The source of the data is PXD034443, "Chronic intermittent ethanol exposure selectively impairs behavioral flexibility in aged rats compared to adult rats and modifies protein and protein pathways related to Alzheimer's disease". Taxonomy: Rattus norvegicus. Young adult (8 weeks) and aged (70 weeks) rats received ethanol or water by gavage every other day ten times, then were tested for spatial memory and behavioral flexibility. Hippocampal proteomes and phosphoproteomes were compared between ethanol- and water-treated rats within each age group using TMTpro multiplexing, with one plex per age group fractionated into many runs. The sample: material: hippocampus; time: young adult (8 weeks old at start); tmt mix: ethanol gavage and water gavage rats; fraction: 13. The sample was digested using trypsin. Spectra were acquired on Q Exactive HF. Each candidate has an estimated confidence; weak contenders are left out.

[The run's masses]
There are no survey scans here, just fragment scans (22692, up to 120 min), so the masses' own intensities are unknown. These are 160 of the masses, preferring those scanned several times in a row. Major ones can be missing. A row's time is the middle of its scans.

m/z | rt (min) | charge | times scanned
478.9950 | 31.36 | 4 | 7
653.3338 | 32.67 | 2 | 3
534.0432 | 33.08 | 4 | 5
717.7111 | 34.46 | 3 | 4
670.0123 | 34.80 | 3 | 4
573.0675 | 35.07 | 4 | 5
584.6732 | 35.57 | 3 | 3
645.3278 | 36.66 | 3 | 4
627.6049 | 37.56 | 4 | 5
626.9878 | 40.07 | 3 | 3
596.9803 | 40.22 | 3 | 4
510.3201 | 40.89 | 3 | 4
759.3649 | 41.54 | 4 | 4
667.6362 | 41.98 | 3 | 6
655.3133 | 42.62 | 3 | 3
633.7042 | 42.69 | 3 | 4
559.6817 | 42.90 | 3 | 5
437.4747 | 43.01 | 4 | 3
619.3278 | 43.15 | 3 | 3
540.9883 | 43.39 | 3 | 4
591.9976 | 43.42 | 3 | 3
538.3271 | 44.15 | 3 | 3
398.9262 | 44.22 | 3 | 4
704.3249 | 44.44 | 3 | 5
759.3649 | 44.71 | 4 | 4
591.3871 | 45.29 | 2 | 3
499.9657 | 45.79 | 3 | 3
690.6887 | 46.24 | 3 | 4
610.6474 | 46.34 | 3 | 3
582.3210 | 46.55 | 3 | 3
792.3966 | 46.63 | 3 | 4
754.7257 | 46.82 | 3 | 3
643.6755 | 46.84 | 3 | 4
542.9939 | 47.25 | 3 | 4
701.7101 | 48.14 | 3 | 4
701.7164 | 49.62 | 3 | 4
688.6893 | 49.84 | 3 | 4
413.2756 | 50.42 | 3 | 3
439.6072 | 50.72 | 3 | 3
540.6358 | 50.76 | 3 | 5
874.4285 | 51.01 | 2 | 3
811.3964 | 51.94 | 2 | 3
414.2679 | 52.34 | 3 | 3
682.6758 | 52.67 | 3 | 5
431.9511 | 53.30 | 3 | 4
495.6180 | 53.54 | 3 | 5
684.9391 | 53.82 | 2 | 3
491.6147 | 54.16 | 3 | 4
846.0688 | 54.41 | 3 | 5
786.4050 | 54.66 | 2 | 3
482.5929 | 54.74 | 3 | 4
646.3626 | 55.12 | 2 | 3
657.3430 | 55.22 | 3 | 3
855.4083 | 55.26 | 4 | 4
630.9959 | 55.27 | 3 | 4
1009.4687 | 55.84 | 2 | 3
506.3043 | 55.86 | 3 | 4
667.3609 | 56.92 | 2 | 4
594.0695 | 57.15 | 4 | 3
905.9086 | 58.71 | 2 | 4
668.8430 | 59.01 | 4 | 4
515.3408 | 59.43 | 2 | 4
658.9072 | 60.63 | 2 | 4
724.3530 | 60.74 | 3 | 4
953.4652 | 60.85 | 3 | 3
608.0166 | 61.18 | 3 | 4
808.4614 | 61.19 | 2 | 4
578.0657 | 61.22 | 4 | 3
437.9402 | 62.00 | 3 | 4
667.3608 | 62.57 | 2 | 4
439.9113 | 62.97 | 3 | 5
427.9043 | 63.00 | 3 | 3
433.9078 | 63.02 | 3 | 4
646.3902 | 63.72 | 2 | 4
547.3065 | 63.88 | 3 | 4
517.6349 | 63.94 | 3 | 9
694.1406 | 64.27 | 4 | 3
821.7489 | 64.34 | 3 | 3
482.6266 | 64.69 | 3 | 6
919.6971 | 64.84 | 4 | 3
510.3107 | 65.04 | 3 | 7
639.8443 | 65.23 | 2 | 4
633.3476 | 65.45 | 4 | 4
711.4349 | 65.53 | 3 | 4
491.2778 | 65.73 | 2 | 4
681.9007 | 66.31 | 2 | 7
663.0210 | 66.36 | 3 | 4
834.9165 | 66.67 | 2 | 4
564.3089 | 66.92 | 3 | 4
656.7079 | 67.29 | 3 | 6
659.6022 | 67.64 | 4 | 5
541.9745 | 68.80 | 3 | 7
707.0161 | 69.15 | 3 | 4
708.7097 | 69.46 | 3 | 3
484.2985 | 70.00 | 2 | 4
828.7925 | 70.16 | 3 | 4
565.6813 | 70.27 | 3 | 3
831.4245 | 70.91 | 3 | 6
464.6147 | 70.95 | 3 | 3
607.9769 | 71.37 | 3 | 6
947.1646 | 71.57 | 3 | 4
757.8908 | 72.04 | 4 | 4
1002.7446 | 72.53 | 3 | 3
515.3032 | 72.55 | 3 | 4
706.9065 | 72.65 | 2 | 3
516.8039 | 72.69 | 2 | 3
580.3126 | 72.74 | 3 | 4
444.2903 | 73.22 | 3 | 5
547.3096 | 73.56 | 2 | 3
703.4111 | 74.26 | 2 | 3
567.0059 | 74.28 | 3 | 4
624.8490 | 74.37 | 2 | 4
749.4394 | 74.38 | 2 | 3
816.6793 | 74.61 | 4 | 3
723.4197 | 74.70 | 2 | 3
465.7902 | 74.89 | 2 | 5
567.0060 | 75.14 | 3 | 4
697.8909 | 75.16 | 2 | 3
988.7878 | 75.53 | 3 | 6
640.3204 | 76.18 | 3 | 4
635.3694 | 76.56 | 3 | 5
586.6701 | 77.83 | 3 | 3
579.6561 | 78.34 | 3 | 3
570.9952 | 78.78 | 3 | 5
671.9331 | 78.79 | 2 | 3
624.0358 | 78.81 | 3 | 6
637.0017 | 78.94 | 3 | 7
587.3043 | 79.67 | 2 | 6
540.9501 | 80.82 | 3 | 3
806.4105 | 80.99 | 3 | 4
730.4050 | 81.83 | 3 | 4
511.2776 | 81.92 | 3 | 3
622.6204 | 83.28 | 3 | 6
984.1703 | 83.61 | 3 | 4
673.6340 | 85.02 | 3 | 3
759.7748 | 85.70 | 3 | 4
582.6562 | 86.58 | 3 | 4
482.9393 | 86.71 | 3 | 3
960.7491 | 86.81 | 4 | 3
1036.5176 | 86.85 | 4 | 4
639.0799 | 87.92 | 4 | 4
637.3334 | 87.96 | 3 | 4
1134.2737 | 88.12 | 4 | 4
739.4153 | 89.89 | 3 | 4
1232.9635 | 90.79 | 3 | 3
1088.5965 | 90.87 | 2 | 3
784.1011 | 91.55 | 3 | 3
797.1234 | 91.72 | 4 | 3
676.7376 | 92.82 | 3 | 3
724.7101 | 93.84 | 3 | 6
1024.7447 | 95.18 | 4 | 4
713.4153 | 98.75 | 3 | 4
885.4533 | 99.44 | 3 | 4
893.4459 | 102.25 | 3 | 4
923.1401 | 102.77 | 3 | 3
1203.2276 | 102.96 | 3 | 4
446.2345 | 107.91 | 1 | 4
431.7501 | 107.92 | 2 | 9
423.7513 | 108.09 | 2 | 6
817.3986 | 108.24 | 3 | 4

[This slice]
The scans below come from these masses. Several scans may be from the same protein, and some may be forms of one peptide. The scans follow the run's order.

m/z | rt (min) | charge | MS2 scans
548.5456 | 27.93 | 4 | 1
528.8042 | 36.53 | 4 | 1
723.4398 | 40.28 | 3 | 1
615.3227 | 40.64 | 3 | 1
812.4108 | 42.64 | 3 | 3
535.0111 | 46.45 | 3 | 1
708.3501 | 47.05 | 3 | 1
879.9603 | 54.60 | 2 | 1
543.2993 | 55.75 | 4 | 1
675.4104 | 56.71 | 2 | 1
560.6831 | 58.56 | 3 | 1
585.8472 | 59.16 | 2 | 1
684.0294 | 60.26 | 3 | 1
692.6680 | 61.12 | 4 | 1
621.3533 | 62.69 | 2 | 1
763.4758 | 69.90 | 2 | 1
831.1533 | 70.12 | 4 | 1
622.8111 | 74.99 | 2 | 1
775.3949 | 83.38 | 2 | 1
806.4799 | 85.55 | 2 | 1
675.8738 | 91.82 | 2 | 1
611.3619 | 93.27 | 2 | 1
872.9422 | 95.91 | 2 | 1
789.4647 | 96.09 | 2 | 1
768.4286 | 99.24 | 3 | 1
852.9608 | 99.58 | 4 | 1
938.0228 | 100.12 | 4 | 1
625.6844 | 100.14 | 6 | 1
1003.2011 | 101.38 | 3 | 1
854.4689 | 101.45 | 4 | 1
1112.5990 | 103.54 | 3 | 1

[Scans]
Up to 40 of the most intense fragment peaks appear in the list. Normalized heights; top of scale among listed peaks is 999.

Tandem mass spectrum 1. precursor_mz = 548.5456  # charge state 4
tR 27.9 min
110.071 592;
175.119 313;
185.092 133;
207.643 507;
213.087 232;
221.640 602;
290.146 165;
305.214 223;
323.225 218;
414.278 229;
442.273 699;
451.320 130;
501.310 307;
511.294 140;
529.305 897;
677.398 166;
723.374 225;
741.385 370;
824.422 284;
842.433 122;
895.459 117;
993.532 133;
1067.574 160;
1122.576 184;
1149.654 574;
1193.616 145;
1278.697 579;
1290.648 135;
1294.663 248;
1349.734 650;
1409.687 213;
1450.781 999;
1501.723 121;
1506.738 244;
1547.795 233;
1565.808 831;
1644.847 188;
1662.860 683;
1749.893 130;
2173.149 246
Leading candidate: [TMTpro]-HSPDTAEGQLK[TMTpro]EDR
Certainty: 99%
From: RPTOR independent companion of MTOR, complex 2 (Rictor, A0A8I5ZNG4)
Explained peaks:
y1 175.119
y2 290.146
y7 1149.654
y8 1278.697
y9 1349.734
y10 1450.781
y11 1565.808
y12 1662.860
y13 1749.893
b1 442.273
b1^2 221.640
b2 529.305
b4 741.385
b5 842.433
y11-H2O 1547.795
y12-H2O 1644.847
b2-H2O 511.294
b4-H2O 723.374
b5-H2O 824.422
b6-H2O 895.459
a1 414.278
a2 501.310
int. SP 185.092
int. PD 213.087
imm(H) 110.071
tag ion 305.214

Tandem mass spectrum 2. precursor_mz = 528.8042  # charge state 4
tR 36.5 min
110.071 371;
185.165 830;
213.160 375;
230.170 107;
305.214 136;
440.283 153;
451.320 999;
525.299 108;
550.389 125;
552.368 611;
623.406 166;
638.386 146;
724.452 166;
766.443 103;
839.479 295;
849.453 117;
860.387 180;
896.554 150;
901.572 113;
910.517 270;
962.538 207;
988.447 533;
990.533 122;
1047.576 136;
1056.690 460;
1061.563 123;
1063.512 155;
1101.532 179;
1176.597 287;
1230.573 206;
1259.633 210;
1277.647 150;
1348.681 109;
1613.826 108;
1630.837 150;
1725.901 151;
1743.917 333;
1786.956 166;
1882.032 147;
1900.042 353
Leading candidate: [TMTpro]-IVIGYQSHADTATK[TMTpro]
Certainty: 99%
From: Eukaryotic translation initiation factor 4E (Eif4e, P63074)
Explained peaks:
y1 451.320
y2 552.368
y3 623.406
y4 724.452
y5 839.479
y6 910.517
y7 1047.576
imm(H) 110.071
tag ion 305.214

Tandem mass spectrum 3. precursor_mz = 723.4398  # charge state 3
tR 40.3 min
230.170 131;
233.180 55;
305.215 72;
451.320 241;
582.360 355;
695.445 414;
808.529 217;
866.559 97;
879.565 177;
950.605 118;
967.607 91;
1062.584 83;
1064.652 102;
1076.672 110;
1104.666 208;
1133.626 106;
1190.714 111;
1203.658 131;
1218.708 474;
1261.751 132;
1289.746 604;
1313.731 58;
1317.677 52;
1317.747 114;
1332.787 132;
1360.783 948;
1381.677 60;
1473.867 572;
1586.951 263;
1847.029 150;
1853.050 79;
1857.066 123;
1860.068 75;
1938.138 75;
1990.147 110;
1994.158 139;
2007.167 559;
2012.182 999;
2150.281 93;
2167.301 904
Leading candidate: [TMTpro]-K[TMTpro]ETHNAAIIMK[TMTpro]
Certainty: 99%
From: Glia maturation factor beta (Gmfb, Q63228)
Explained peaks:
y1 451.320
y2 582.360
y3 695.445
y4 808.529
y5 879.565
y6 950.605
y7 1064.652
b2 866.559
b3 967.607
b4 1104.666
b5 1218.708
b6 1289.746
b7 1360.783
b8 1473.867
b9 1586.951
a4 1076.672
a5 1190.714
a6 1261.751
a7 1332.787
tag ion 305.215

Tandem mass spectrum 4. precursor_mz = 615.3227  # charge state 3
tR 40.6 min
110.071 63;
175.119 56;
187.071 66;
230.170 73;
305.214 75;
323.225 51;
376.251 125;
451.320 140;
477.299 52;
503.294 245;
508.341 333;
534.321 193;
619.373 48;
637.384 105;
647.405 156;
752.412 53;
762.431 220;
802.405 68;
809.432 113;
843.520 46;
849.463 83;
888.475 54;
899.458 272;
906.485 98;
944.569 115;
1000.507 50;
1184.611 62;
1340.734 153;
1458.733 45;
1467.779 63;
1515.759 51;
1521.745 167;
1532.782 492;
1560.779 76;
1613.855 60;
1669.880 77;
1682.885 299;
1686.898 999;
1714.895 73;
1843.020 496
Leading candidate: [TMTpro]-ATGLDSGEGDEGK[TMTpro]
Certainty: 99%
From: WD repeat-containing protein 81 (Wdr81, D4A929)
Explained peaks:
y1 451.320
y2 508.341
y3 637.384
y4 752.412
y5 809.432
b1 376.251
b2 477.299
b3 534.321
b4 647.405
b5 762.431
b6 849.463
b7 906.485
y3-H2O 619.373
b7-H2O 888.475
tag ion 305.214

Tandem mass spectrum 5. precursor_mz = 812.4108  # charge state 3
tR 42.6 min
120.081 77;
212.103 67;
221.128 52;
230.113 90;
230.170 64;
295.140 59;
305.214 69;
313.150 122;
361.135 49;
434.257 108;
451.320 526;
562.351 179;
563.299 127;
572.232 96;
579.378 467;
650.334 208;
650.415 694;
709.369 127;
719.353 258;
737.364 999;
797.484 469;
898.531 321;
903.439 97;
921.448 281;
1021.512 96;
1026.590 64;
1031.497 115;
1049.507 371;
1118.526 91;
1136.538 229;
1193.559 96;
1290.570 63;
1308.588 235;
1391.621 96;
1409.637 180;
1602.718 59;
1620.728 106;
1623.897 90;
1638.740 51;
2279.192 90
Leading candidate: [TMTpro]-EESSPSQSGDTQTFAQK[TMTpro]
Certainty: 99%
From: Golgin A4 (Golga4, A0ABK0L400)
Explained peaks:
y1 451.320
y2 579.378
y3 650.415
y4 797.484
y5 898.531
y6 1026.590
b1 434.257
b2 563.299
b3 650.334
b4 737.364
b6 921.448
b7 1049.507
b8 1136.538
b9 1193.559
b10 1308.588
b11 1409.637
b13 1638.740
y2-NH3 562.351
b4-H2O 719.353
b6-H2O 903.439
b7-H2O 1031.497
b8-H2O 1118.526
b10-H2O 1290.570
b11-H2O 1391.621
b13-H2O 1620.728
a4 709.369
a7 1021.512
int. TQ-H2O 212.103
int. TQ 230.113
int. PSQ-H2O 295.140
int. PSQ 313.150
int. SGDT 361.135
int. PSQSGD 572.232
imm(F) 120.081
tag ion 305.214

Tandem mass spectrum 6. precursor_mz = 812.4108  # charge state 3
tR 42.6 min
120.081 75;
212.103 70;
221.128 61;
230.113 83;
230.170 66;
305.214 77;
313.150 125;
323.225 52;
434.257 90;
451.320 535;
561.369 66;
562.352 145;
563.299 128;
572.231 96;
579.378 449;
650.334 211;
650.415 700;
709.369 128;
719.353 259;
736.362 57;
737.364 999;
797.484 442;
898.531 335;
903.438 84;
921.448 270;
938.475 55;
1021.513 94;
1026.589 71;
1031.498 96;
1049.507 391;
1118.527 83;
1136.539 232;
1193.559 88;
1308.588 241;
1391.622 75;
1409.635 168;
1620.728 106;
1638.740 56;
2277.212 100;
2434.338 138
Same precursor as scan 5 and at about the same time. Shared peaks include that scan's b11, b13, y1, y2, y3, y4, y5 and y6.
Leading candidate: [TMTpro]-EESSPSQSGDTQTFAQK[TMTpro]
Certainty: 99%
From: Golgin A4 (Golga4, A0ABK0L400)
Explained peaks:
y1 451.320
y2 579.378
y3 650.415
y4 797.484
y5 898.531
y6 1026.589
b1 434.257
b2 563.299
b3 650.334
b4 737.364
b6 921.448
b7 1049.507
b8 1136.539
b9 1193.559
b10 1308.588
b11 1409.635
b13 1638.740
y2-H2O 561.369
y2-NH3 562.352
b4-H2O 719.353
b6-H2O 903.438
b7-H2O 1031.498
b8-H2O 1118.527
b11-H2O 1391.622
b13-H2O 1620.728
a4 709.369
a7 1021.513
int. TQ-H2O 212.103
int. TQ 230.113
int. PSQ 313.150
int. PSQSGD 572.231
imm(F) 120.081
tag ion 305.214

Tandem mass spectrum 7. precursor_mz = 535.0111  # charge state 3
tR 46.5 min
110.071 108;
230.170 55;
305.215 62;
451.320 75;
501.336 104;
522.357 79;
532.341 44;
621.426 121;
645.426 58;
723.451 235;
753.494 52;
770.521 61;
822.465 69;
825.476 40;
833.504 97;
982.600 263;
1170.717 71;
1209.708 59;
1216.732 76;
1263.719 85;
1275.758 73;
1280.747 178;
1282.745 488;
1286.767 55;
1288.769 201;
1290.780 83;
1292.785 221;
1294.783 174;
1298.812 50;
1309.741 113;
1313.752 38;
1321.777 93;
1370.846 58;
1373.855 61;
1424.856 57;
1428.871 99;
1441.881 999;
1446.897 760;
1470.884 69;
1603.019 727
Leading candidate: [TMTpro]-PVIRPDVAK[TMTpro]
Certainty: 90%
From: Propionyl-CoA carboxylase alpha chain, mitochondrial (Pcca, A0A8I6A8G9)
Explained peaks:
y1 451.320
y2 522.357
y3 621.426
y5 833.504
b2 501.336
b4 770.521
b6 982.600
b4-NH3 753.494
p 1603.019
tag ion 305.215

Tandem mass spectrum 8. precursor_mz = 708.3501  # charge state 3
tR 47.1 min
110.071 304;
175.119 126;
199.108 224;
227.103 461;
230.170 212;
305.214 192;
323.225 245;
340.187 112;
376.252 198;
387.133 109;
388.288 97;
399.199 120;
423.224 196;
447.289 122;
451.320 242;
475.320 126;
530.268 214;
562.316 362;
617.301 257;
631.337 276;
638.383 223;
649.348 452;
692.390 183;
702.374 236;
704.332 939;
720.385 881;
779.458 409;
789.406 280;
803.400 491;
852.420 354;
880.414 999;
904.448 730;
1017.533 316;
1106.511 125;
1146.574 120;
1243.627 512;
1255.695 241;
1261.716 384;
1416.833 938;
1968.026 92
Leading candidate: [TMTpro]-AADSAC[Carbamidomethyl]PELTVSSGGPGSR
Certainty: 99%
From: Serine/threonine-protein kinase WNK4 (A4D0F6)
Explained peaks:
y1 175.119
y6 530.268
y7 617.301
y8 704.332
y9 803.400
y10 904.448
y11 1017.533
y12 1146.574
y13 1243.627
b1 376.252
b2 447.289
b3 562.316
b4 649.348
b5 720.385
b6 880.414
b8 1106.511
y4-NH3 399.199
b4-H2O 631.337
b5-H2O 702.374
a5 692.390
a6 852.420
int. PE-CO 199.108
int. PE 227.103
int. PEL 340.187
int. C[Carbamidomethyl]PE 387.133
tag ion 305.214

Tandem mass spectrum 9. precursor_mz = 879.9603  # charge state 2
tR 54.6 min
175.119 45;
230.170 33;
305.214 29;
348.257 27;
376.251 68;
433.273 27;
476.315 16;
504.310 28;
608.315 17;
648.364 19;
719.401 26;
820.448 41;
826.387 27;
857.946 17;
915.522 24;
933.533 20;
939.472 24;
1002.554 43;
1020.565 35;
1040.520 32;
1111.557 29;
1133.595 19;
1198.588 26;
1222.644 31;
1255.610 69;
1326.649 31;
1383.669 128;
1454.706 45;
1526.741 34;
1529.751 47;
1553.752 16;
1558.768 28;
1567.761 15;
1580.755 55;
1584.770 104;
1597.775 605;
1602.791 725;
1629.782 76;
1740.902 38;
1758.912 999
Leading candidate: [TMTpro]-AGAGSATLSMAYAGAR
Certainty: 99%
From: Malate dehydrogenase, mitochondrial (Mdh2, P04636)
Explained peaks:
y1 175.119
y6 608.315
y8 826.387
y9 939.472
y10 1040.520
y11 1111.557
y12 1198.588
y13 1255.610
y14 1326.649
y15 1383.669
b1 376.251
b2 433.273
b3 504.310
b5 648.364
b6 719.401
b7 820.448
b8 933.533
b9 1020.565
b11 1222.644
b8-H2O 915.522
b9-H2O 1002.554
b10-H2O 1133.595
a1 348.257
a3 476.315
p 1758.912
tag ion 305.214

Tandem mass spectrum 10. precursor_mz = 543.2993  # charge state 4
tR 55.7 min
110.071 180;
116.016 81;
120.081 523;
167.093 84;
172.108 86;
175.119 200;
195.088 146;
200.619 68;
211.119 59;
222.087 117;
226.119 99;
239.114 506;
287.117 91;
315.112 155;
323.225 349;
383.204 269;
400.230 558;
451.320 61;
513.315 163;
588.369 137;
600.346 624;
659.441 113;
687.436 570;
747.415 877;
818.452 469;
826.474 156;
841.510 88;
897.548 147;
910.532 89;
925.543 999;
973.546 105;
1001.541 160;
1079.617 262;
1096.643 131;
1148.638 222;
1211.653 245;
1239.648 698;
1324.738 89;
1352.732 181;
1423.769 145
Leading candidate: [TMTpro]-THPSVVPGC[Carbamidomethyl]IAFSLPQR
Certainty: 99%
From: Vesicle-fusing ATPase (Nsf, Q9QUL6)
Explained peaks:
y1 175.119
y3 400.230
y3^2 200.619
y4 513.315
y5 600.346
y6 747.415
y7 818.452
b5 826.474
b6 925.543
b8 1079.617
b9 1239.648
b10 1352.732
b11 1423.769
y3-NH3 383.204
a6 897.548
a9 1211.653
a10 1324.738
int. PQ 226.119
int. PGC[Carbamidomethyl] 315.112
imm(H) 110.071
imm(F) 120.081

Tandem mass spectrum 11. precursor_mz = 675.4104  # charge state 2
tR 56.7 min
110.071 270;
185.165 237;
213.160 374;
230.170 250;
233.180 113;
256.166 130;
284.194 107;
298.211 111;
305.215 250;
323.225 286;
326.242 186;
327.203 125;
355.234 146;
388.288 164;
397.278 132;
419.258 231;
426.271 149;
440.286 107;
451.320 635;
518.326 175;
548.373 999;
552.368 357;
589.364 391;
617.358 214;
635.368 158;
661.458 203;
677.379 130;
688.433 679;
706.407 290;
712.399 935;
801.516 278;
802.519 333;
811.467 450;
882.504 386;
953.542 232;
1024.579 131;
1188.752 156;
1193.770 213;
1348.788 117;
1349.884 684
Leading candidate: VLLAAAVC[Carbamidomethyl]TK[TMTpro]
Certainty: 99%
From: Coatomer subunit delta (Arcn1, Q66H80)
Explained peaks:
y1 451.320
y2 552.368
y3 712.399
y4 811.467
y5 882.504
y6 953.542
y7 1024.579
b2 213.160
b3 326.242
b4 397.278
y9-NH3^2 617.358
a2 185.165
int. LAA 256.166
int. LLA 298.211
int. LAAA 327.203
tag ion 305.215

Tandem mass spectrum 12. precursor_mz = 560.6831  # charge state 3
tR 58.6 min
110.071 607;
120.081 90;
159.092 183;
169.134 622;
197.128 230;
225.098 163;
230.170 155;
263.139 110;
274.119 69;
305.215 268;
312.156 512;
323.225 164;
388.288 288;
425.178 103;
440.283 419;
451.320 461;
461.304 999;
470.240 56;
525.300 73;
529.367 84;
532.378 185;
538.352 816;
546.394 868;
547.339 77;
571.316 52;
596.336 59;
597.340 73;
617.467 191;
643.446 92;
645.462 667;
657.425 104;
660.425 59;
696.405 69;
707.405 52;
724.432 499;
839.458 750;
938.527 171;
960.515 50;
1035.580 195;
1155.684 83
Leading candidate: IK[TMTpro]VPVDWSK[TMTpro]
Certainty: 99%
From: Plastin-3 (Pls3, Q63598)
Explained peaks:
y1 451.320
y2 538.352
y3 724.432
y4 839.458
y5 938.527
y6 1035.580
b2 546.394
b3 645.462
y3-NH3 707.405
b2-NH3 529.367
a3 617.467
int. VP-CO 169.134
int. VP 197.128
int. WS 274.119
int. PVD 312.156
int. K[TMTpro]V 532.378
imm(W) 159.092
tag ion 305.215

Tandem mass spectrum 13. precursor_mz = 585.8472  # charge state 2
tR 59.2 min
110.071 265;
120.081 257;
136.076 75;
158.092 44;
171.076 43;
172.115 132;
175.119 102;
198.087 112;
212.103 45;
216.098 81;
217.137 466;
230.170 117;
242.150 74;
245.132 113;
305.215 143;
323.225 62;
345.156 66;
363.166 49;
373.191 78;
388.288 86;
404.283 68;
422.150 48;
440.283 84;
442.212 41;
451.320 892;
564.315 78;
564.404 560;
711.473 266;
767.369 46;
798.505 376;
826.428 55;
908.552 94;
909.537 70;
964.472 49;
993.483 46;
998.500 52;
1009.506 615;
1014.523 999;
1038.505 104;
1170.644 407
Leading candidate: MLQSFIK[TMTpro]
Certainty: 99%
From: ATP synthase subunit ATP5MPL, mitochondrial (Atp5mpl, D3Z9R8)
Explained peaks:
y1 451.320
y2 564.404
y3 711.473
y4 798.505
b2 245.132
b3 373.191
y5-H2O 908.552
y5-NH3 909.537
b4-H2O 442.212
a2 217.137
int. QS-H2O 198.087
int. QS 216.098
int. LQ 242.150
int. QSF-H2O 345.156
int. QSF 363.166
imm(F) 120.081
tag ion 305.215

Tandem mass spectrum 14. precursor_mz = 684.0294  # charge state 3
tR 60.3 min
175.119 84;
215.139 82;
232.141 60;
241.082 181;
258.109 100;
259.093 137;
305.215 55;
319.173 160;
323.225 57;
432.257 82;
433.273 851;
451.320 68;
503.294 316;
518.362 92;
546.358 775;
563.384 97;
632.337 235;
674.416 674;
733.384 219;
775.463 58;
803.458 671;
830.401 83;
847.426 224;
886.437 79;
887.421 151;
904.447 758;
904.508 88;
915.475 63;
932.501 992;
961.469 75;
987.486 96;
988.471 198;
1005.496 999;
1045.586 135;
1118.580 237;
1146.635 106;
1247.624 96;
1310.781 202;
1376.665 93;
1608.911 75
Leading candidate: [TMTpro]-QIQEEITGNTEALSGR
Certainty: 99%
From: Alpha-parvin (Parva, Q9HB97)
Explained peaks:
y1 175.119
y2 232.141
y3 319.173
y4 432.257
y5 503.294
y6 632.337
y7 733.384
y8 847.426
y9 904.447
y10 1005.496
y11 1118.580
y12 1247.624
y13 1376.665
b1 433.273
b2 546.358
b3 674.416
b4 803.458
b5 932.501
b6 1045.586
b7 1146.635
y8-NH3 830.401
y9-H2O 886.437
y9-NH3 887.421
y10-H2O 987.486
y10-NH3 988.471
b5-NH3 915.475
a2 518.362
a4 775.463
a5 904.508
int. IT 215.139
int. EE-H2O 241.082
int. QE 258.109
int. EE 259.093
tag ion 305.215

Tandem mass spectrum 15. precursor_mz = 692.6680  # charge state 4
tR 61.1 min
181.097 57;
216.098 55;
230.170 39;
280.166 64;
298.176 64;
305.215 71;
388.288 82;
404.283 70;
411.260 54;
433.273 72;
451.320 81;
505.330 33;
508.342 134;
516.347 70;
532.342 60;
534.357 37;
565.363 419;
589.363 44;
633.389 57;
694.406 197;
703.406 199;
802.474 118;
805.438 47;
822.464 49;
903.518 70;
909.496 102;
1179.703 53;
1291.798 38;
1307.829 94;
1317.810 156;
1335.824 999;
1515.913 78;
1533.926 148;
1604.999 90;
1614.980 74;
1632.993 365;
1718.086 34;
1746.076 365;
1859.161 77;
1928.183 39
Leading candidate: [TMTpro]-QVGNVTK[TMTpro]PTVIISQEGGK[TMTpro]
Certainty: 99%
From: Fatty acid-binding protein, brain (Fabp7, P55051)
Explained peaks:
y1 451.320
y2 508.342
y3 565.363
y4 694.406
y5 822.464
y6 909.496
b1 433.273
b2 532.342
b3 589.363
b4 703.406
b5 802.474
b6 903.518
b7 1335.824
b9 1533.926
b10 1632.993
b11 1746.076
b12 1859.161
y5-NH3 805.438
b7-H2O 1317.810
b9-H2O 1515.913
b10-H2O 1614.980
b13-H2O 1928.183
a7 1307.829
a10 1604.999
a11 1718.086
int. SQ 216.098
int. PTV-H2O 280.166
int. PTV 298.176
int. PTVI 411.260
int. TK[TMTpro]-H2O 516.347
int. TK[TMTpro] 534.357
tag ion 305.215

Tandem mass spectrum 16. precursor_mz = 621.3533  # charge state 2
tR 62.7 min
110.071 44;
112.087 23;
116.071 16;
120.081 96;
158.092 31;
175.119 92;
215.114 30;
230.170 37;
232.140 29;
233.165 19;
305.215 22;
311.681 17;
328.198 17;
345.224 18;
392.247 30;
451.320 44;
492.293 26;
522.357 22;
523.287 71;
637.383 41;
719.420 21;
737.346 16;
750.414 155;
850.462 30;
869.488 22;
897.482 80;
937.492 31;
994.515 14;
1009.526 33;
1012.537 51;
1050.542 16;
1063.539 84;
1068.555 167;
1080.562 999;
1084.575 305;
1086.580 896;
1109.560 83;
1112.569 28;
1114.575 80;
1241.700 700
Leading candidate: [TMTpro]-SMVQFIGR
Certainty: 99%
From: Mitochondrial carrier homolog 2 (Mtch2, A0A0G2K7P7)
Explained peaks:
y1 175.119
y2 232.140
y3 345.224
y4 492.293
y6 719.420
y7 850.462
b1 392.247
b2 523.287
b4 750.414
b5 897.482
y1-NH3 158.092
y2-NH3 215.114
y3-NH3 328.198
a5 869.488
p 1241.700
imm(R-NH3) 112.087
imm(F) 120.081
tag ion 305.215

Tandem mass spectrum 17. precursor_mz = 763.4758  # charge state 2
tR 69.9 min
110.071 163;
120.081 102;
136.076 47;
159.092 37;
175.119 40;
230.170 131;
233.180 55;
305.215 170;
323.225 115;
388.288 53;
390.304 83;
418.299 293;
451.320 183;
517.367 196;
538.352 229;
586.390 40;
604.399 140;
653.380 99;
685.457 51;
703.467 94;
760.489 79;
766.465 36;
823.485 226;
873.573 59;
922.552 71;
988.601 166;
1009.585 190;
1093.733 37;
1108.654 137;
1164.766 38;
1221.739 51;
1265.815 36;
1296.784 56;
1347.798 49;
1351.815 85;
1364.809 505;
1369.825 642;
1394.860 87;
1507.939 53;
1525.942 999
Leading candidate: [TMTpro]-LVSVGLDSK[TMTpro]
Certainty: 99%
From: Echinoderm microtubule-associated protein-like 5 (Eml5, Q6ED65)
Explained peaks:
y1 451.320
y2 538.352
y3 653.380
y4 766.465
y5 823.485
y6 922.552
y7 1009.585
y8 1108.654
b1 418.299
b2 517.367
b3 604.399
b4 703.467
b5 760.489
b6 873.573
b7 988.601
b3-H2O 586.390
b4-H2O 685.457
a1 390.304
p 1525.942
tag ion 305.215

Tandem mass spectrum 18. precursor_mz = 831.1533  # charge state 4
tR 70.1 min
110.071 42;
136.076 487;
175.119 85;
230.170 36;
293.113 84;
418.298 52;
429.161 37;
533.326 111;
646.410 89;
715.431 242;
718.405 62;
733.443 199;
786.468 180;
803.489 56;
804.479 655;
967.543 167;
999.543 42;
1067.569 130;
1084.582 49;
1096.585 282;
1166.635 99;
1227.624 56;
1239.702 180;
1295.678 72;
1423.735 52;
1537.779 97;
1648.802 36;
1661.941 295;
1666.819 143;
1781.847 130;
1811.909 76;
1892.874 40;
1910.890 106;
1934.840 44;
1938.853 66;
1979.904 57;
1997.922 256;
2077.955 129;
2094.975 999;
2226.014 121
Leading candidate: [TMTpro]-LDLSAYEMPSEDENQEVSEEK[TMTpro]DR
Certainty: 99%
From: WD repeat-containing protein 81 (Wdr81, D4A929)
Explained peaks:
y1 175.119
y6 1067.569
y7 1166.635
y8 1295.678
y9 1423.735
y10 1537.779
y11 1666.819
y12 1781.847
y13 1910.890
y14 1997.922
y15 2094.975
y16 2226.014
b1 418.298
b2 533.326
b3 646.410
b4 733.443
b5 804.479
b6 967.543
b7 1096.585
b8 1227.624
y11-H2O 1648.802
y13-H2O 1892.874
y14-H2O 1979.904
y15-NH3 2077.955
b4-H2O 715.431
b5-H2O 786.468
int. YE 293.113
int. PSED 429.161
imm(Y) 136.076

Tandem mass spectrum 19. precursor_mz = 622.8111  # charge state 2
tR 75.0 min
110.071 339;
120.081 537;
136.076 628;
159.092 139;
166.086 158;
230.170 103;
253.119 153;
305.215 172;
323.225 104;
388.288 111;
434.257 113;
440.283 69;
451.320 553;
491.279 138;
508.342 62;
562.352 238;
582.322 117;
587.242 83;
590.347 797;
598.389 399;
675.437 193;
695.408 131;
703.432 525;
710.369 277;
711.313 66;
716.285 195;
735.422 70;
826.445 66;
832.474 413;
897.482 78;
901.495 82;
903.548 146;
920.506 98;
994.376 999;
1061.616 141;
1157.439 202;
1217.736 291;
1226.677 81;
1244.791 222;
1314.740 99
Leading candidate: [TMTpro]-EGVIEC[Carbamidomethyl]SF
Certainty: 99%
From: Malate dehydrogenase, mitochondrial (Mdh2, P04636)
Explained peaks:
y1 166.086
y2 253.119
b1 434.257
b2 491.279
b3 590.347
b4 703.432
b5 832.474
a3 562.352
a4 675.437
imm(F) 120.081
tag ion 305.215

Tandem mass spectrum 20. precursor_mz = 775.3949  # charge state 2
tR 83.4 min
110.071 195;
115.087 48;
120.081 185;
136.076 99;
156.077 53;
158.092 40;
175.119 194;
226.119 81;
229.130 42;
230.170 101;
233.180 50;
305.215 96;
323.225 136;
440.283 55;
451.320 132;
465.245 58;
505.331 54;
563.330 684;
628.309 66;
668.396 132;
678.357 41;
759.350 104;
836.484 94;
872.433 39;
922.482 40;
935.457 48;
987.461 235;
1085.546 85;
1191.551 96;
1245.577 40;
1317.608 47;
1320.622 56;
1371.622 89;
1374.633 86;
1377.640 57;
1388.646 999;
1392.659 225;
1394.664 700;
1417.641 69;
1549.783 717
Leading candidate: [TMTpro]-C[Carbamidomethyl]YMLDFGLAR
Certainty: 99%
From: non-specific serine/threonine protein kinase (Ttbk1, A0A8I5ZQS3)
Explained peaks:
y1 175.119
y5 563.330
y6 678.357
y8 922.482
y9 1085.546
b1 465.245
b2 628.309
b3 759.350
b4 872.433
b5 987.461
b7 1191.551
y1-NH3 158.092
y2-NH3 229.130
p 1549.783
imm(F) 120.081
imm(Y) 136.076
tag ion 305.215

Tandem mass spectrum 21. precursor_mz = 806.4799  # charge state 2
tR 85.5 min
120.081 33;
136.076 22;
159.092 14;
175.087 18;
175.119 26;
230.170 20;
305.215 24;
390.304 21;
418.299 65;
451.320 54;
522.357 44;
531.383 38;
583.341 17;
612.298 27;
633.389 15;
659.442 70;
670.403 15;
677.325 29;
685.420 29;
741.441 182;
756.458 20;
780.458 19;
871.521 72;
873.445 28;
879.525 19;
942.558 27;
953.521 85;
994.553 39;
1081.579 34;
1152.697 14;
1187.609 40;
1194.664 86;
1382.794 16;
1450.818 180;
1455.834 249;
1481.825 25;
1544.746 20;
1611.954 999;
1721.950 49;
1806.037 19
Leading candidate: [TMTpro]-ILQPDAPLWVR
Certainty: 99%
From: WD repeat-containing protein 81 (Wdr81, D4A929)
Explained peaks:
y1 175.119
y5 670.403
y6 741.441
y8 953.521
y9 1081.579
y10 1194.664
b1 418.299
b2 531.383
b3 659.442
b5 871.521
b6 942.558
b8 1152.697
a1 390.304
p 1611.954
imm(W) 159.092
tag ion 305.215
Probable co-eluting peptide: [TMTpro]-C[Carbamidomethyl]PDPVPMEPSVVEVIC[Carbamidomethyl]ER, 3+, precursor 806.40. Ions: b3 677.325, b5 873.445, y10 1187.609, y13 1544.746

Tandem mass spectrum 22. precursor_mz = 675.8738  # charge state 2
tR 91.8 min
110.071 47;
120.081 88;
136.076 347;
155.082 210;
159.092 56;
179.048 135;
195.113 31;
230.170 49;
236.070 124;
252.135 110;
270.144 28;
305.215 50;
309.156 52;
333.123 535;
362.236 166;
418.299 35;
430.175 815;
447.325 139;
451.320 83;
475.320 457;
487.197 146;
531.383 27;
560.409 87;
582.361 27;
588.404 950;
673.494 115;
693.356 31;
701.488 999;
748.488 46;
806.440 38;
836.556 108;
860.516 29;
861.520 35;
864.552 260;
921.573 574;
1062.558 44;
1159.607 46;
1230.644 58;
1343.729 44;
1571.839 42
Leading candidate: [TMTpro]-GILLYGPPGC[Carbamidomethyl]
Certainty: 85%
Other contenders: [TMTpro]-GLLLYGPPGC[Carbamidomethyl] (10%)
Leucine and isoleucine cannot be told apart here.
From: Vesicle-fusing ATPase (Nsf, Q9QUL6) (or a close relative)
Explained peaks for the leading candidate:
y1 179.048
y2 236.070
y3 333.123
y4 430.175
y5 487.197
b1 362.236
b2 475.320
b3 588.404
b4 701.488
b5 864.552
b6 921.573
a2 447.325
a3 560.409
a4 673.494
a5 836.556
int. GP 155.082
int. PP 195.113
int. GPP 252.135
int. GPPG 309.156
imm(Y) 136.076
tag ion 305.215

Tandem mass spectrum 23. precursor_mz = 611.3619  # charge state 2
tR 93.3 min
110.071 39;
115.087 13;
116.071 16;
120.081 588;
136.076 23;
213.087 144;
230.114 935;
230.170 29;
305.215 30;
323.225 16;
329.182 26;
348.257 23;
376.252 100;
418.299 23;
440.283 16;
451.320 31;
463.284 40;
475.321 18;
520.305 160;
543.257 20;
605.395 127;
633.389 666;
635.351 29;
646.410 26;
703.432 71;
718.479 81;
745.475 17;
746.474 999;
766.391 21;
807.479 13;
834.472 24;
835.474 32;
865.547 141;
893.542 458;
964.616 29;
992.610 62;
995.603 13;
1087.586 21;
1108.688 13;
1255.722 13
Leading candidate: [TMTpro]-ASGLLFVPN
Certainty: 99%
From: Endonuclease (Endog, A6JTV7)
Explained peaks:
y2 230.114
y3 329.182
b1 376.252
b2 463.284
b3 520.305
b4 633.389
b5 746.474
b6 893.542
b7 992.610
y2-NH3 213.087
a1 348.257
a4 605.395
a5 718.479
a6 865.547
a7 964.616
imm(F) 120.081
tag ion 305.215

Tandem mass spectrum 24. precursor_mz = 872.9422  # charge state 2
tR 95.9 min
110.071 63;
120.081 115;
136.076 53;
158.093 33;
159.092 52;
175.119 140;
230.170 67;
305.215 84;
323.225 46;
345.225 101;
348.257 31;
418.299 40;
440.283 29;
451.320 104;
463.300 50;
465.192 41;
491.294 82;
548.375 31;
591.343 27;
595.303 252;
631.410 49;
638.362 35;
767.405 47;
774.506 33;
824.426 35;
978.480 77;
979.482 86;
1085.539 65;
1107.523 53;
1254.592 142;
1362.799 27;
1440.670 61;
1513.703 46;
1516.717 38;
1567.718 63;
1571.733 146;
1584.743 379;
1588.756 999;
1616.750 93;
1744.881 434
Leading candidate: [TMTpro]-WFEGFNWEGLR
Certainty: 99%
From: cGMP-dependent protein kinase (Prkg1, A0A8I6A9E8)
Explained peaks:
y1 175.119
y3 345.225
y8 978.480
y9 1107.523
y10 1254.592
b1 491.294
b2 638.362
b3 767.405
b4 824.426
b6 1085.539
y1-NH3 158.093
a1 463.300
p 1744.881
imm(F) 120.081
imm(W) 159.092
tag ion 305.215
y8 M+1 979.482

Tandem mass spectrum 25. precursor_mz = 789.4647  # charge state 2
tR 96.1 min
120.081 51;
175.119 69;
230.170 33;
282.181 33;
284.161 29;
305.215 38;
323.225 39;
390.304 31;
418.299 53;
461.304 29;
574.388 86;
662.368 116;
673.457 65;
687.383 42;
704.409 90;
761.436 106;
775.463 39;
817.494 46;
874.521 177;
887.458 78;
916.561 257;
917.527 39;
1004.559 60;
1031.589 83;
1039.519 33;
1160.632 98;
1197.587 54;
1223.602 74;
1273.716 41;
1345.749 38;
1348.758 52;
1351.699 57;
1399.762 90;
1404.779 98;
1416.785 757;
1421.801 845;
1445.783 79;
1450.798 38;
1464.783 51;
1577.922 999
Leading candidate: [TMTpro]-LEDVLPLAFTR
Certainty: 99%
From: Heterochromatin protein 1-binding protein 3 (Hp1bp3, Q6P747)
Explained peaks:
y1 175.119
y6 704.409
y7 817.494
y8 916.561
y9 1031.589
y10 1160.632
b1 418.299
b3 662.368
b4 761.436
b5 874.521
y6-NH3 687.383
a1 390.304
p 1577.922
int. PLA 282.181
imm(F) 120.081
tag ion 305.215

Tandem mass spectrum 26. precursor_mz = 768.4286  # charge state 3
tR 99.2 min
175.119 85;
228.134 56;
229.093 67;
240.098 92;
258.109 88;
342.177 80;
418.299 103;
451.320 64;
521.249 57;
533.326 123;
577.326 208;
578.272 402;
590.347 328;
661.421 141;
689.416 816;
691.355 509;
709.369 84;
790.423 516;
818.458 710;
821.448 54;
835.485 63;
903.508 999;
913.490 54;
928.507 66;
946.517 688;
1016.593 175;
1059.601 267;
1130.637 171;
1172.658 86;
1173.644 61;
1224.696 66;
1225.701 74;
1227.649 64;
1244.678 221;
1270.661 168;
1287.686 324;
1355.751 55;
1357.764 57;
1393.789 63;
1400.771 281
Leading candidate: [TMTpro]-IDGVEQLNNILVIGMTNR
Certainty: 99%
From: Vesicle-fusing ATPase (Nsf, Q9QUL6)
Explained peaks:
y1 175.119
y4 521.249
y5 578.272
y6 691.355
y7 790.423
y8 903.508
y9 1016.593
y10 1130.637
y11 1244.678
y12 1357.764
b1 418.299
b2 533.326
b3 590.347
b4 689.416
b5 818.458
b6 946.517
b7 1059.601
b8 1173.644
b9 1287.686
b10 1400.771
y11-NH3 1227.649
b6-H2O 928.507
b9-NH3 1270.661
a4 661.421
int. LN 228.134
int. NN 229.093
int. EQ-H2O 240.098
int. EQ 258.109
int. LNN 342.177

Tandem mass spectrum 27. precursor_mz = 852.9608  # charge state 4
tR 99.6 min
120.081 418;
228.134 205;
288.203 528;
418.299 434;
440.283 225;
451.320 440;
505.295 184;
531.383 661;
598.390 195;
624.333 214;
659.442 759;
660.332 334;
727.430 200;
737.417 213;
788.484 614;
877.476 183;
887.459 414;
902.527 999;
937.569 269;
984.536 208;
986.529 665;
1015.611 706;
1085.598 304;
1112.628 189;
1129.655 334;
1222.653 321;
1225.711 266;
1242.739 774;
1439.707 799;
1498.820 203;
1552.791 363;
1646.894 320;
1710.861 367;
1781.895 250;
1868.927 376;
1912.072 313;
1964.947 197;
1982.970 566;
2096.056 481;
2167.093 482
Leading candidate: [TMTpro]-IIQENLNLALNSASAIGC[Carbamidomethyl]HVVNIGAEDLR
Certainty: 99%
From: Plastin-3 (Pls3, Q63598)
Explained peaks:
y2 288.203
y6 660.332
y8 887.459
y9 986.529
y10 1085.598
y11 1222.653
y13 1439.707
y14 1552.791
y16 1710.861
y17 1781.895
y18 1868.927
y19 1982.970
y20 2096.056
y21 2167.093
b1 418.299
b2 531.383
b3 659.442
b4 788.484
b5 902.527
b6 1015.611
b7 1129.655
b8 1242.739
y19-H2O 1964.947
b7-NH3 1112.628
b8-NH3 1225.711
int. NL 228.134

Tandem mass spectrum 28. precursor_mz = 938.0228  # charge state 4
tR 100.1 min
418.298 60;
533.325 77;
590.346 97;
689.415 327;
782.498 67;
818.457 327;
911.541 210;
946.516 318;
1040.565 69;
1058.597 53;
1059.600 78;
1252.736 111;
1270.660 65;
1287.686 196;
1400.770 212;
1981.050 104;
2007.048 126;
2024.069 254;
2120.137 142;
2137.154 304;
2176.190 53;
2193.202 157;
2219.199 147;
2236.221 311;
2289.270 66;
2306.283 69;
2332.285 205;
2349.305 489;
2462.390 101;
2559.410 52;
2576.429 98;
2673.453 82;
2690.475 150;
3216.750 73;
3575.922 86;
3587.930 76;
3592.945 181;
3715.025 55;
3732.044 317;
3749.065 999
Against scan 26, the neutral mass is about 1445.80 Da heavier. The peaks in common include that scan's b2, b3, b4, b5, b6, b7, b9 and b10. Shifted by that mass: scan 26's y5 to 2024.069 (y18 here), y6 to 2137.154 (y19 here), y7 to 2236.221 (y20 here), y8 to 2349.305 (y21 here), y9 to 2462.390 (y22 here).
Leading candidate: [TMTpro]-IDGVEQLNNILVIGMTNRPDLIDEALLRPGR
Certainty: 99%
From: Vesicle-fusing ATPase (Nsf, Q9QUL6)
Explained peaks:
y7 782.498
y8 911.541
y11 1252.736
y18 2024.069
y19 2137.154
y20 2236.221
y21 2349.305
y22 2462.390
y23 2576.429
y24 2690.475
y29 3216.750
b1 418.298
b2 533.325
b3 590.346
b4 689.415
b5 818.457
b6 946.516
b7 1059.600
b9 1287.686
b10 1400.770
y18-NH3 2007.048
y19-NH3 2120.137
y20-NH3 2219.199
y21-NH3 2332.285
y23-NH3 2559.410
y24-NH3 2673.453
b9-NH3 1270.660
p 3749.065

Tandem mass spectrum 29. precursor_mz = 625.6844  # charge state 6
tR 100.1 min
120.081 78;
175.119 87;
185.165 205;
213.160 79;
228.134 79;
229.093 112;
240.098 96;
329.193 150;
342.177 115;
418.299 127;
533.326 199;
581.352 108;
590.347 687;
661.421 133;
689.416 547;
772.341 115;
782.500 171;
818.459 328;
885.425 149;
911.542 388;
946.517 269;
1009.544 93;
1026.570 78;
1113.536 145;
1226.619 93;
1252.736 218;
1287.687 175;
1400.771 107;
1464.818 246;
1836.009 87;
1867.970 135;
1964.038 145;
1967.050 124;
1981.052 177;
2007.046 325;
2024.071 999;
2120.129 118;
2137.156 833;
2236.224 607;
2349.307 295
The same neutral mass as scan 28, in a different charge state and at about the same time. Recurring here: scan 28's b10, y7, y8, y11, y18, y19, y20 and y21.
Leading candidate: [TMTpro]-IDGVEQLNNILVIGMTNRPDLIDEALLRPGR
Certainty: 99%
From: Vesicle-fusing ATPase (Nsf, Q9QUL6)
Explained peaks:
y1 175.119
y3 329.193
y7 782.500
y8 911.542
y9 1026.570
y11 1252.736
y13 1464.818
y16 1836.009
y17 1967.050
y18 2024.071
y19 2137.156
y20 2236.224
y21 2349.307
b1 418.299
b2 533.326
b3 590.347
b4 689.416
b5 818.459
b6 946.517
b9 1287.687
b10 1400.771
y5-NH3 581.352
y9-NH3 1009.544
y18-NH3 2007.046
y19-NH3 2120.129
a4 661.421
int. LV-CO 185.165
int. LV 213.160
int. LN 228.134
int. NN 229.093
int. LNN 342.177

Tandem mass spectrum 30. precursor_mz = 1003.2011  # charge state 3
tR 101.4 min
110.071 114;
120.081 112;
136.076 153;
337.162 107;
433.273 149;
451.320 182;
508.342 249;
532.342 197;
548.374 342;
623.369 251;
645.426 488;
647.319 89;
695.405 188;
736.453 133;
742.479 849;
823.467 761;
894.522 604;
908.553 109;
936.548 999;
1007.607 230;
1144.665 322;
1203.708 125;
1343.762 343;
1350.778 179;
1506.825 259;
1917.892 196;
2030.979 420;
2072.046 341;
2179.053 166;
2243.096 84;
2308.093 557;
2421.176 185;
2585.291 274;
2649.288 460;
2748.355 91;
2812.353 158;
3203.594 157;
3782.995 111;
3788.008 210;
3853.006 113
Leading candidate: [TMTpro]-QVYQLPGLFC[Trioxidation]YAQHIASIDGK[TMTpro]
Certainty: 90%
From: Mitochondrial carrier homolog 2 (Mtch2, A0A0G2K7P7)
Explained peaks:
y1 451.320
y2 508.342
y3 623.369
y4 736.453
y6 894.522
y7 1007.607
y8 1144.665
y10 1343.762
y11 1506.825
y16 2072.046
b1 433.273
b2 532.342
b3 695.405
b4 823.467
b5 936.548
b8 1203.708
b9 1350.778
a5 908.553
int. AQH 337.162
imm(H) 110.071
imm(F) 120.081
imm(Y) 136.076

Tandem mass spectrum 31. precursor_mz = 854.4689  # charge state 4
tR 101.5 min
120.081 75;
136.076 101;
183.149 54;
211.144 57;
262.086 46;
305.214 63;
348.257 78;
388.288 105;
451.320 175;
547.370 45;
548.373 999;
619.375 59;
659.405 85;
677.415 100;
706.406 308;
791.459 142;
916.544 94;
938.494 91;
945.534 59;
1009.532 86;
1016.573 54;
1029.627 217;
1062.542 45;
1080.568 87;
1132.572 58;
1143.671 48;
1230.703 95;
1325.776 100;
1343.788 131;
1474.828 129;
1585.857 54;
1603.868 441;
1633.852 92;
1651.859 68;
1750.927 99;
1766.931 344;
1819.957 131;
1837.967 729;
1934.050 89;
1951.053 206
Leading candidate: SGEK[TMTpro]PLLGGSLMEYAILSAIAAM[Oxidation]NEPK[TMTpro]
Certainty: 99%
From: Heterochromatin protein 1-binding protein 3 (Hp1bp3, Q6P747)
Explained peaks:
y1 451.320
y2 548.373
y3 677.415
y4 791.459
y5 938.494
y6 1009.532
y7 1080.568
b4 706.406
b6 916.544
b7 1029.627
b9 1143.671
b10 1230.703
b11 1343.788
b12 1474.828
b13 1603.868
b14 1766.931
b15 1837.967
b16 1951.053
y3-H2O 659.405
y6-CH4SO 945.534
y7-CH4SO 1016.573
b11-H2O 1325.776
b13-H2O 1585.857
b15-H2O 1819.957
int. PL-CO 183.149
int. PL 211.144
int. M[Oxidation]N 262.086
int. GEK[TMTpro] 619.375
imm(Y) 136.076
tag ion 305.214

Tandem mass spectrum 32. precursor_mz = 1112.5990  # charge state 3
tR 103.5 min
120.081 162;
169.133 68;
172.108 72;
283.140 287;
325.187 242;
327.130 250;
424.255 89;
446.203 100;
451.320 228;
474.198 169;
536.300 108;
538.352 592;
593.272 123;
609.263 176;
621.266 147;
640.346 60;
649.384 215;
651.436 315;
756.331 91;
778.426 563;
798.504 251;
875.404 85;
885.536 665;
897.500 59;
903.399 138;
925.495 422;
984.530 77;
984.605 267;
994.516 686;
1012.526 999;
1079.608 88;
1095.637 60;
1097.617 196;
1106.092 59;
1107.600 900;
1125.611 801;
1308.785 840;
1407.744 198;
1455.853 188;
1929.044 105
Leading candidate: [TMTpro]-SGSLEFSIPGQPNDFFPVQVSFISK[TMTpro]
Certainty: 99%
From: Coatomer subunit delta (Arcn1, Q66H80)
Explained peaks:
y1 451.320
y2 538.352
y3 651.436
y4 798.504
y5 885.536
y6 984.605
y9 1308.785
y10 1455.853
y14 1929.044
y17^2 1106.092
b3 536.300
b4 649.384
b5 778.426
b6 925.495
b7 1012.526
b8 1125.611
b11 1407.744
y7-NH3 1095.637
b7-H2O 994.516
b8-H2O 1107.600
a6 897.500
a7 984.530
a8 1097.617
int. PGQ 283.140
int. PVQ 325.187
int. PND 327.130
int. PVQV 424.255
int. PNDF 474.198
int. PGQPND 609.263
int. PNDFF 621.266
imm(F) 120.081

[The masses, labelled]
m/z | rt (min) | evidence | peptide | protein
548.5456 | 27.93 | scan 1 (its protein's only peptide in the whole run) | [TMTpro]-HSPDTAEGQLK[TMTpro]EDR | Rictor (rests on one peptide)
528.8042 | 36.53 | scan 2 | [TMTpro]-IVIGYQSHADTATK[TMTpro] | Eif4e
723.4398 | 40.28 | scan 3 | [TMTpro]-K[TMTpro]ETHNAAIIMK[TMTpro] | Gmfb
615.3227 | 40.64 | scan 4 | [TMTpro]-ATGLDSGEGDEGK[TMTpro] | Wdr81
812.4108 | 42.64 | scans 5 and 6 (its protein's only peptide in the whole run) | [TMTpro]-EESSPSQSGDTQTFAQK[TMTpro] | Golga4 (rests on one peptide)
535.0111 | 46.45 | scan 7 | [TMTpro]-PVIRPDVAK[TMTpro] | Pcca
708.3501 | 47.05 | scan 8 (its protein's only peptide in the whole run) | [TMTpro]-AADSAC[Carbamidomethyl]PELTVSSGGPGSR | Serine/threonine-protein kinase WNK4 (A4D0F6) (rests on one peptide)
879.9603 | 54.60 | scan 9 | [TMTpro]-AGAGSATLSMAYAGAR | Mdh2
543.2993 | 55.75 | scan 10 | [TMTpro]-THPSVVPGC[Carbamidomethyl]IAFSLPQR | Nsf
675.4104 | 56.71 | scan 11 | VLLAAAVC[Carbamidomethyl]TK[TMTpro] | Arcn1
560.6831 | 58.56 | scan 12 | IK[TMTpro]VPVDWSK[TMTpro] | Pls3
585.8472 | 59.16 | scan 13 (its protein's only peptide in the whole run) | MLQSFIK[TMTpro] | Atp5mpl (rests on one peptide)
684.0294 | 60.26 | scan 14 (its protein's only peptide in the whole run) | [TMTpro]-QIQEEITGNTEALSGR | Parva (rests on one peptide)
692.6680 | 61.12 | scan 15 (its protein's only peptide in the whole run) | [TMTpro]-QVGNVTK[TMTpro]PTVIISQEGGK[TMTpro] | Fabp7 (rests on one peptide)
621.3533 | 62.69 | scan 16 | [TMTpro]-SMVQFIGR | Mtch2
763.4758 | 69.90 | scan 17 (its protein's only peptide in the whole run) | [TMTpro]-LVSVGLDSK[TMTpro] | Eml5 (rests on one peptide)
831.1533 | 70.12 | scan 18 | [TMTpro]-LDLSAYEMPSEDENQEVSEEK[TMTpro]DR | Wdr81
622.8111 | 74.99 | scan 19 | [TMTpro]-EGVIEC[Carbamidomethyl]SF | Mdh2
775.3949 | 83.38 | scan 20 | [TMTpro]-C[Carbamidomethyl]YMLDFGLAR | Ttbk1
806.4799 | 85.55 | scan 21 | [TMTpro]-ILQPDAPLWVR | Wdr81
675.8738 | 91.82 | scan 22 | [TMTpro]-GILLYGPPGC[Carbamidomethyl] | Nsf (or a close relative)
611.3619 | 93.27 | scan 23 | [TMTpro]-ASGLLFVPN | Endog
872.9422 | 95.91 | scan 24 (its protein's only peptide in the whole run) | [TMTpro]-WFEGFNWEGLR | Prkg1 (rests on one peptide)
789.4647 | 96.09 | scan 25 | [TMTpro]-LEDVLPLAFTR | Hp1bp3
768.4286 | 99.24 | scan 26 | [TMTpro]-IDGVEQLNNILVIGMTNR | Nsf
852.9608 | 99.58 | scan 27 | [TMTpro]-IIQENLNLALNSASAIGC[Carbamidomethyl]HVVNIGAEDLR | Pls3
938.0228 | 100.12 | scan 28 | [TMTpro]-IDGVEQLNNILVIGMTNRPDLIDEALLRPGR | Nsf
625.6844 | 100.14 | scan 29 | [TMTpro]-IDGVEQLNNILVIGMTNRPDLIDEALLRPGR | Nsf
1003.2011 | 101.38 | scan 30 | [TMTpro]-QVYQLPGLFC[Trioxidation]YAQHIASIDGK[TMTpro] | Mtch2
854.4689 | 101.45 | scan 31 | SGEK[TMTpro]PLLGGSLMEYAILSAIAAM[Oxidation]NEPK[TMTpro] | Hp1bp3
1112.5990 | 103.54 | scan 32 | [TMTpro]-SGSLEFSIPGQPNDFFPVQVSFISK[TMTpro] | Arcn1

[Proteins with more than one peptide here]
- Scans 4, 18 and 21: 3 peptides of WD repeat-containing protein 81 (Wdr81, D4A929). These scans cover residues 297-319, 700-712 and 783-793 of its 1933 residues.
- Scans 9 and 19: 2 peptides of Malate dehydrogenase, mitochondrial (Mdh2, P04636). These scans cover residues 242-257 and 270-277 of its 338 residues.
- Scans 10, 22, 26, 28 and 29: 4 peptides of Vesicle-fusing ATPase (Nsf, Q9QUL6). These scans cover residues 51-67, 255-264 and 358-388 of its 744 residues. 1 of the peptides could also come from a close relative.
- Scans 11 and 32: 2 peptides of Coatomer subunit delta (Arcn1, Q66H80). These scans cover residues 2-11 and 451-475 of its 511 residues.
- Scans 12 and 27: 2 peptides of Plastin-3 (Pls3, Q63598). These scans cover residues 192-220 and 436-444 of its 630 residues.
- Scans 16 and 30: 2 peptides of Mitochondrial carrier homolog 2 (Mtch2, A0A0G2K7P7). These scans cover residues 47-67 and 139-146 of its 294 residues.
- Scans 25 and 31: 2 peptides of Heterochromatin protein 1-binding protein 3 (Hp1bp3, Q6P747). These scans cover residues 257-267 and 329-355 of its 553 residues.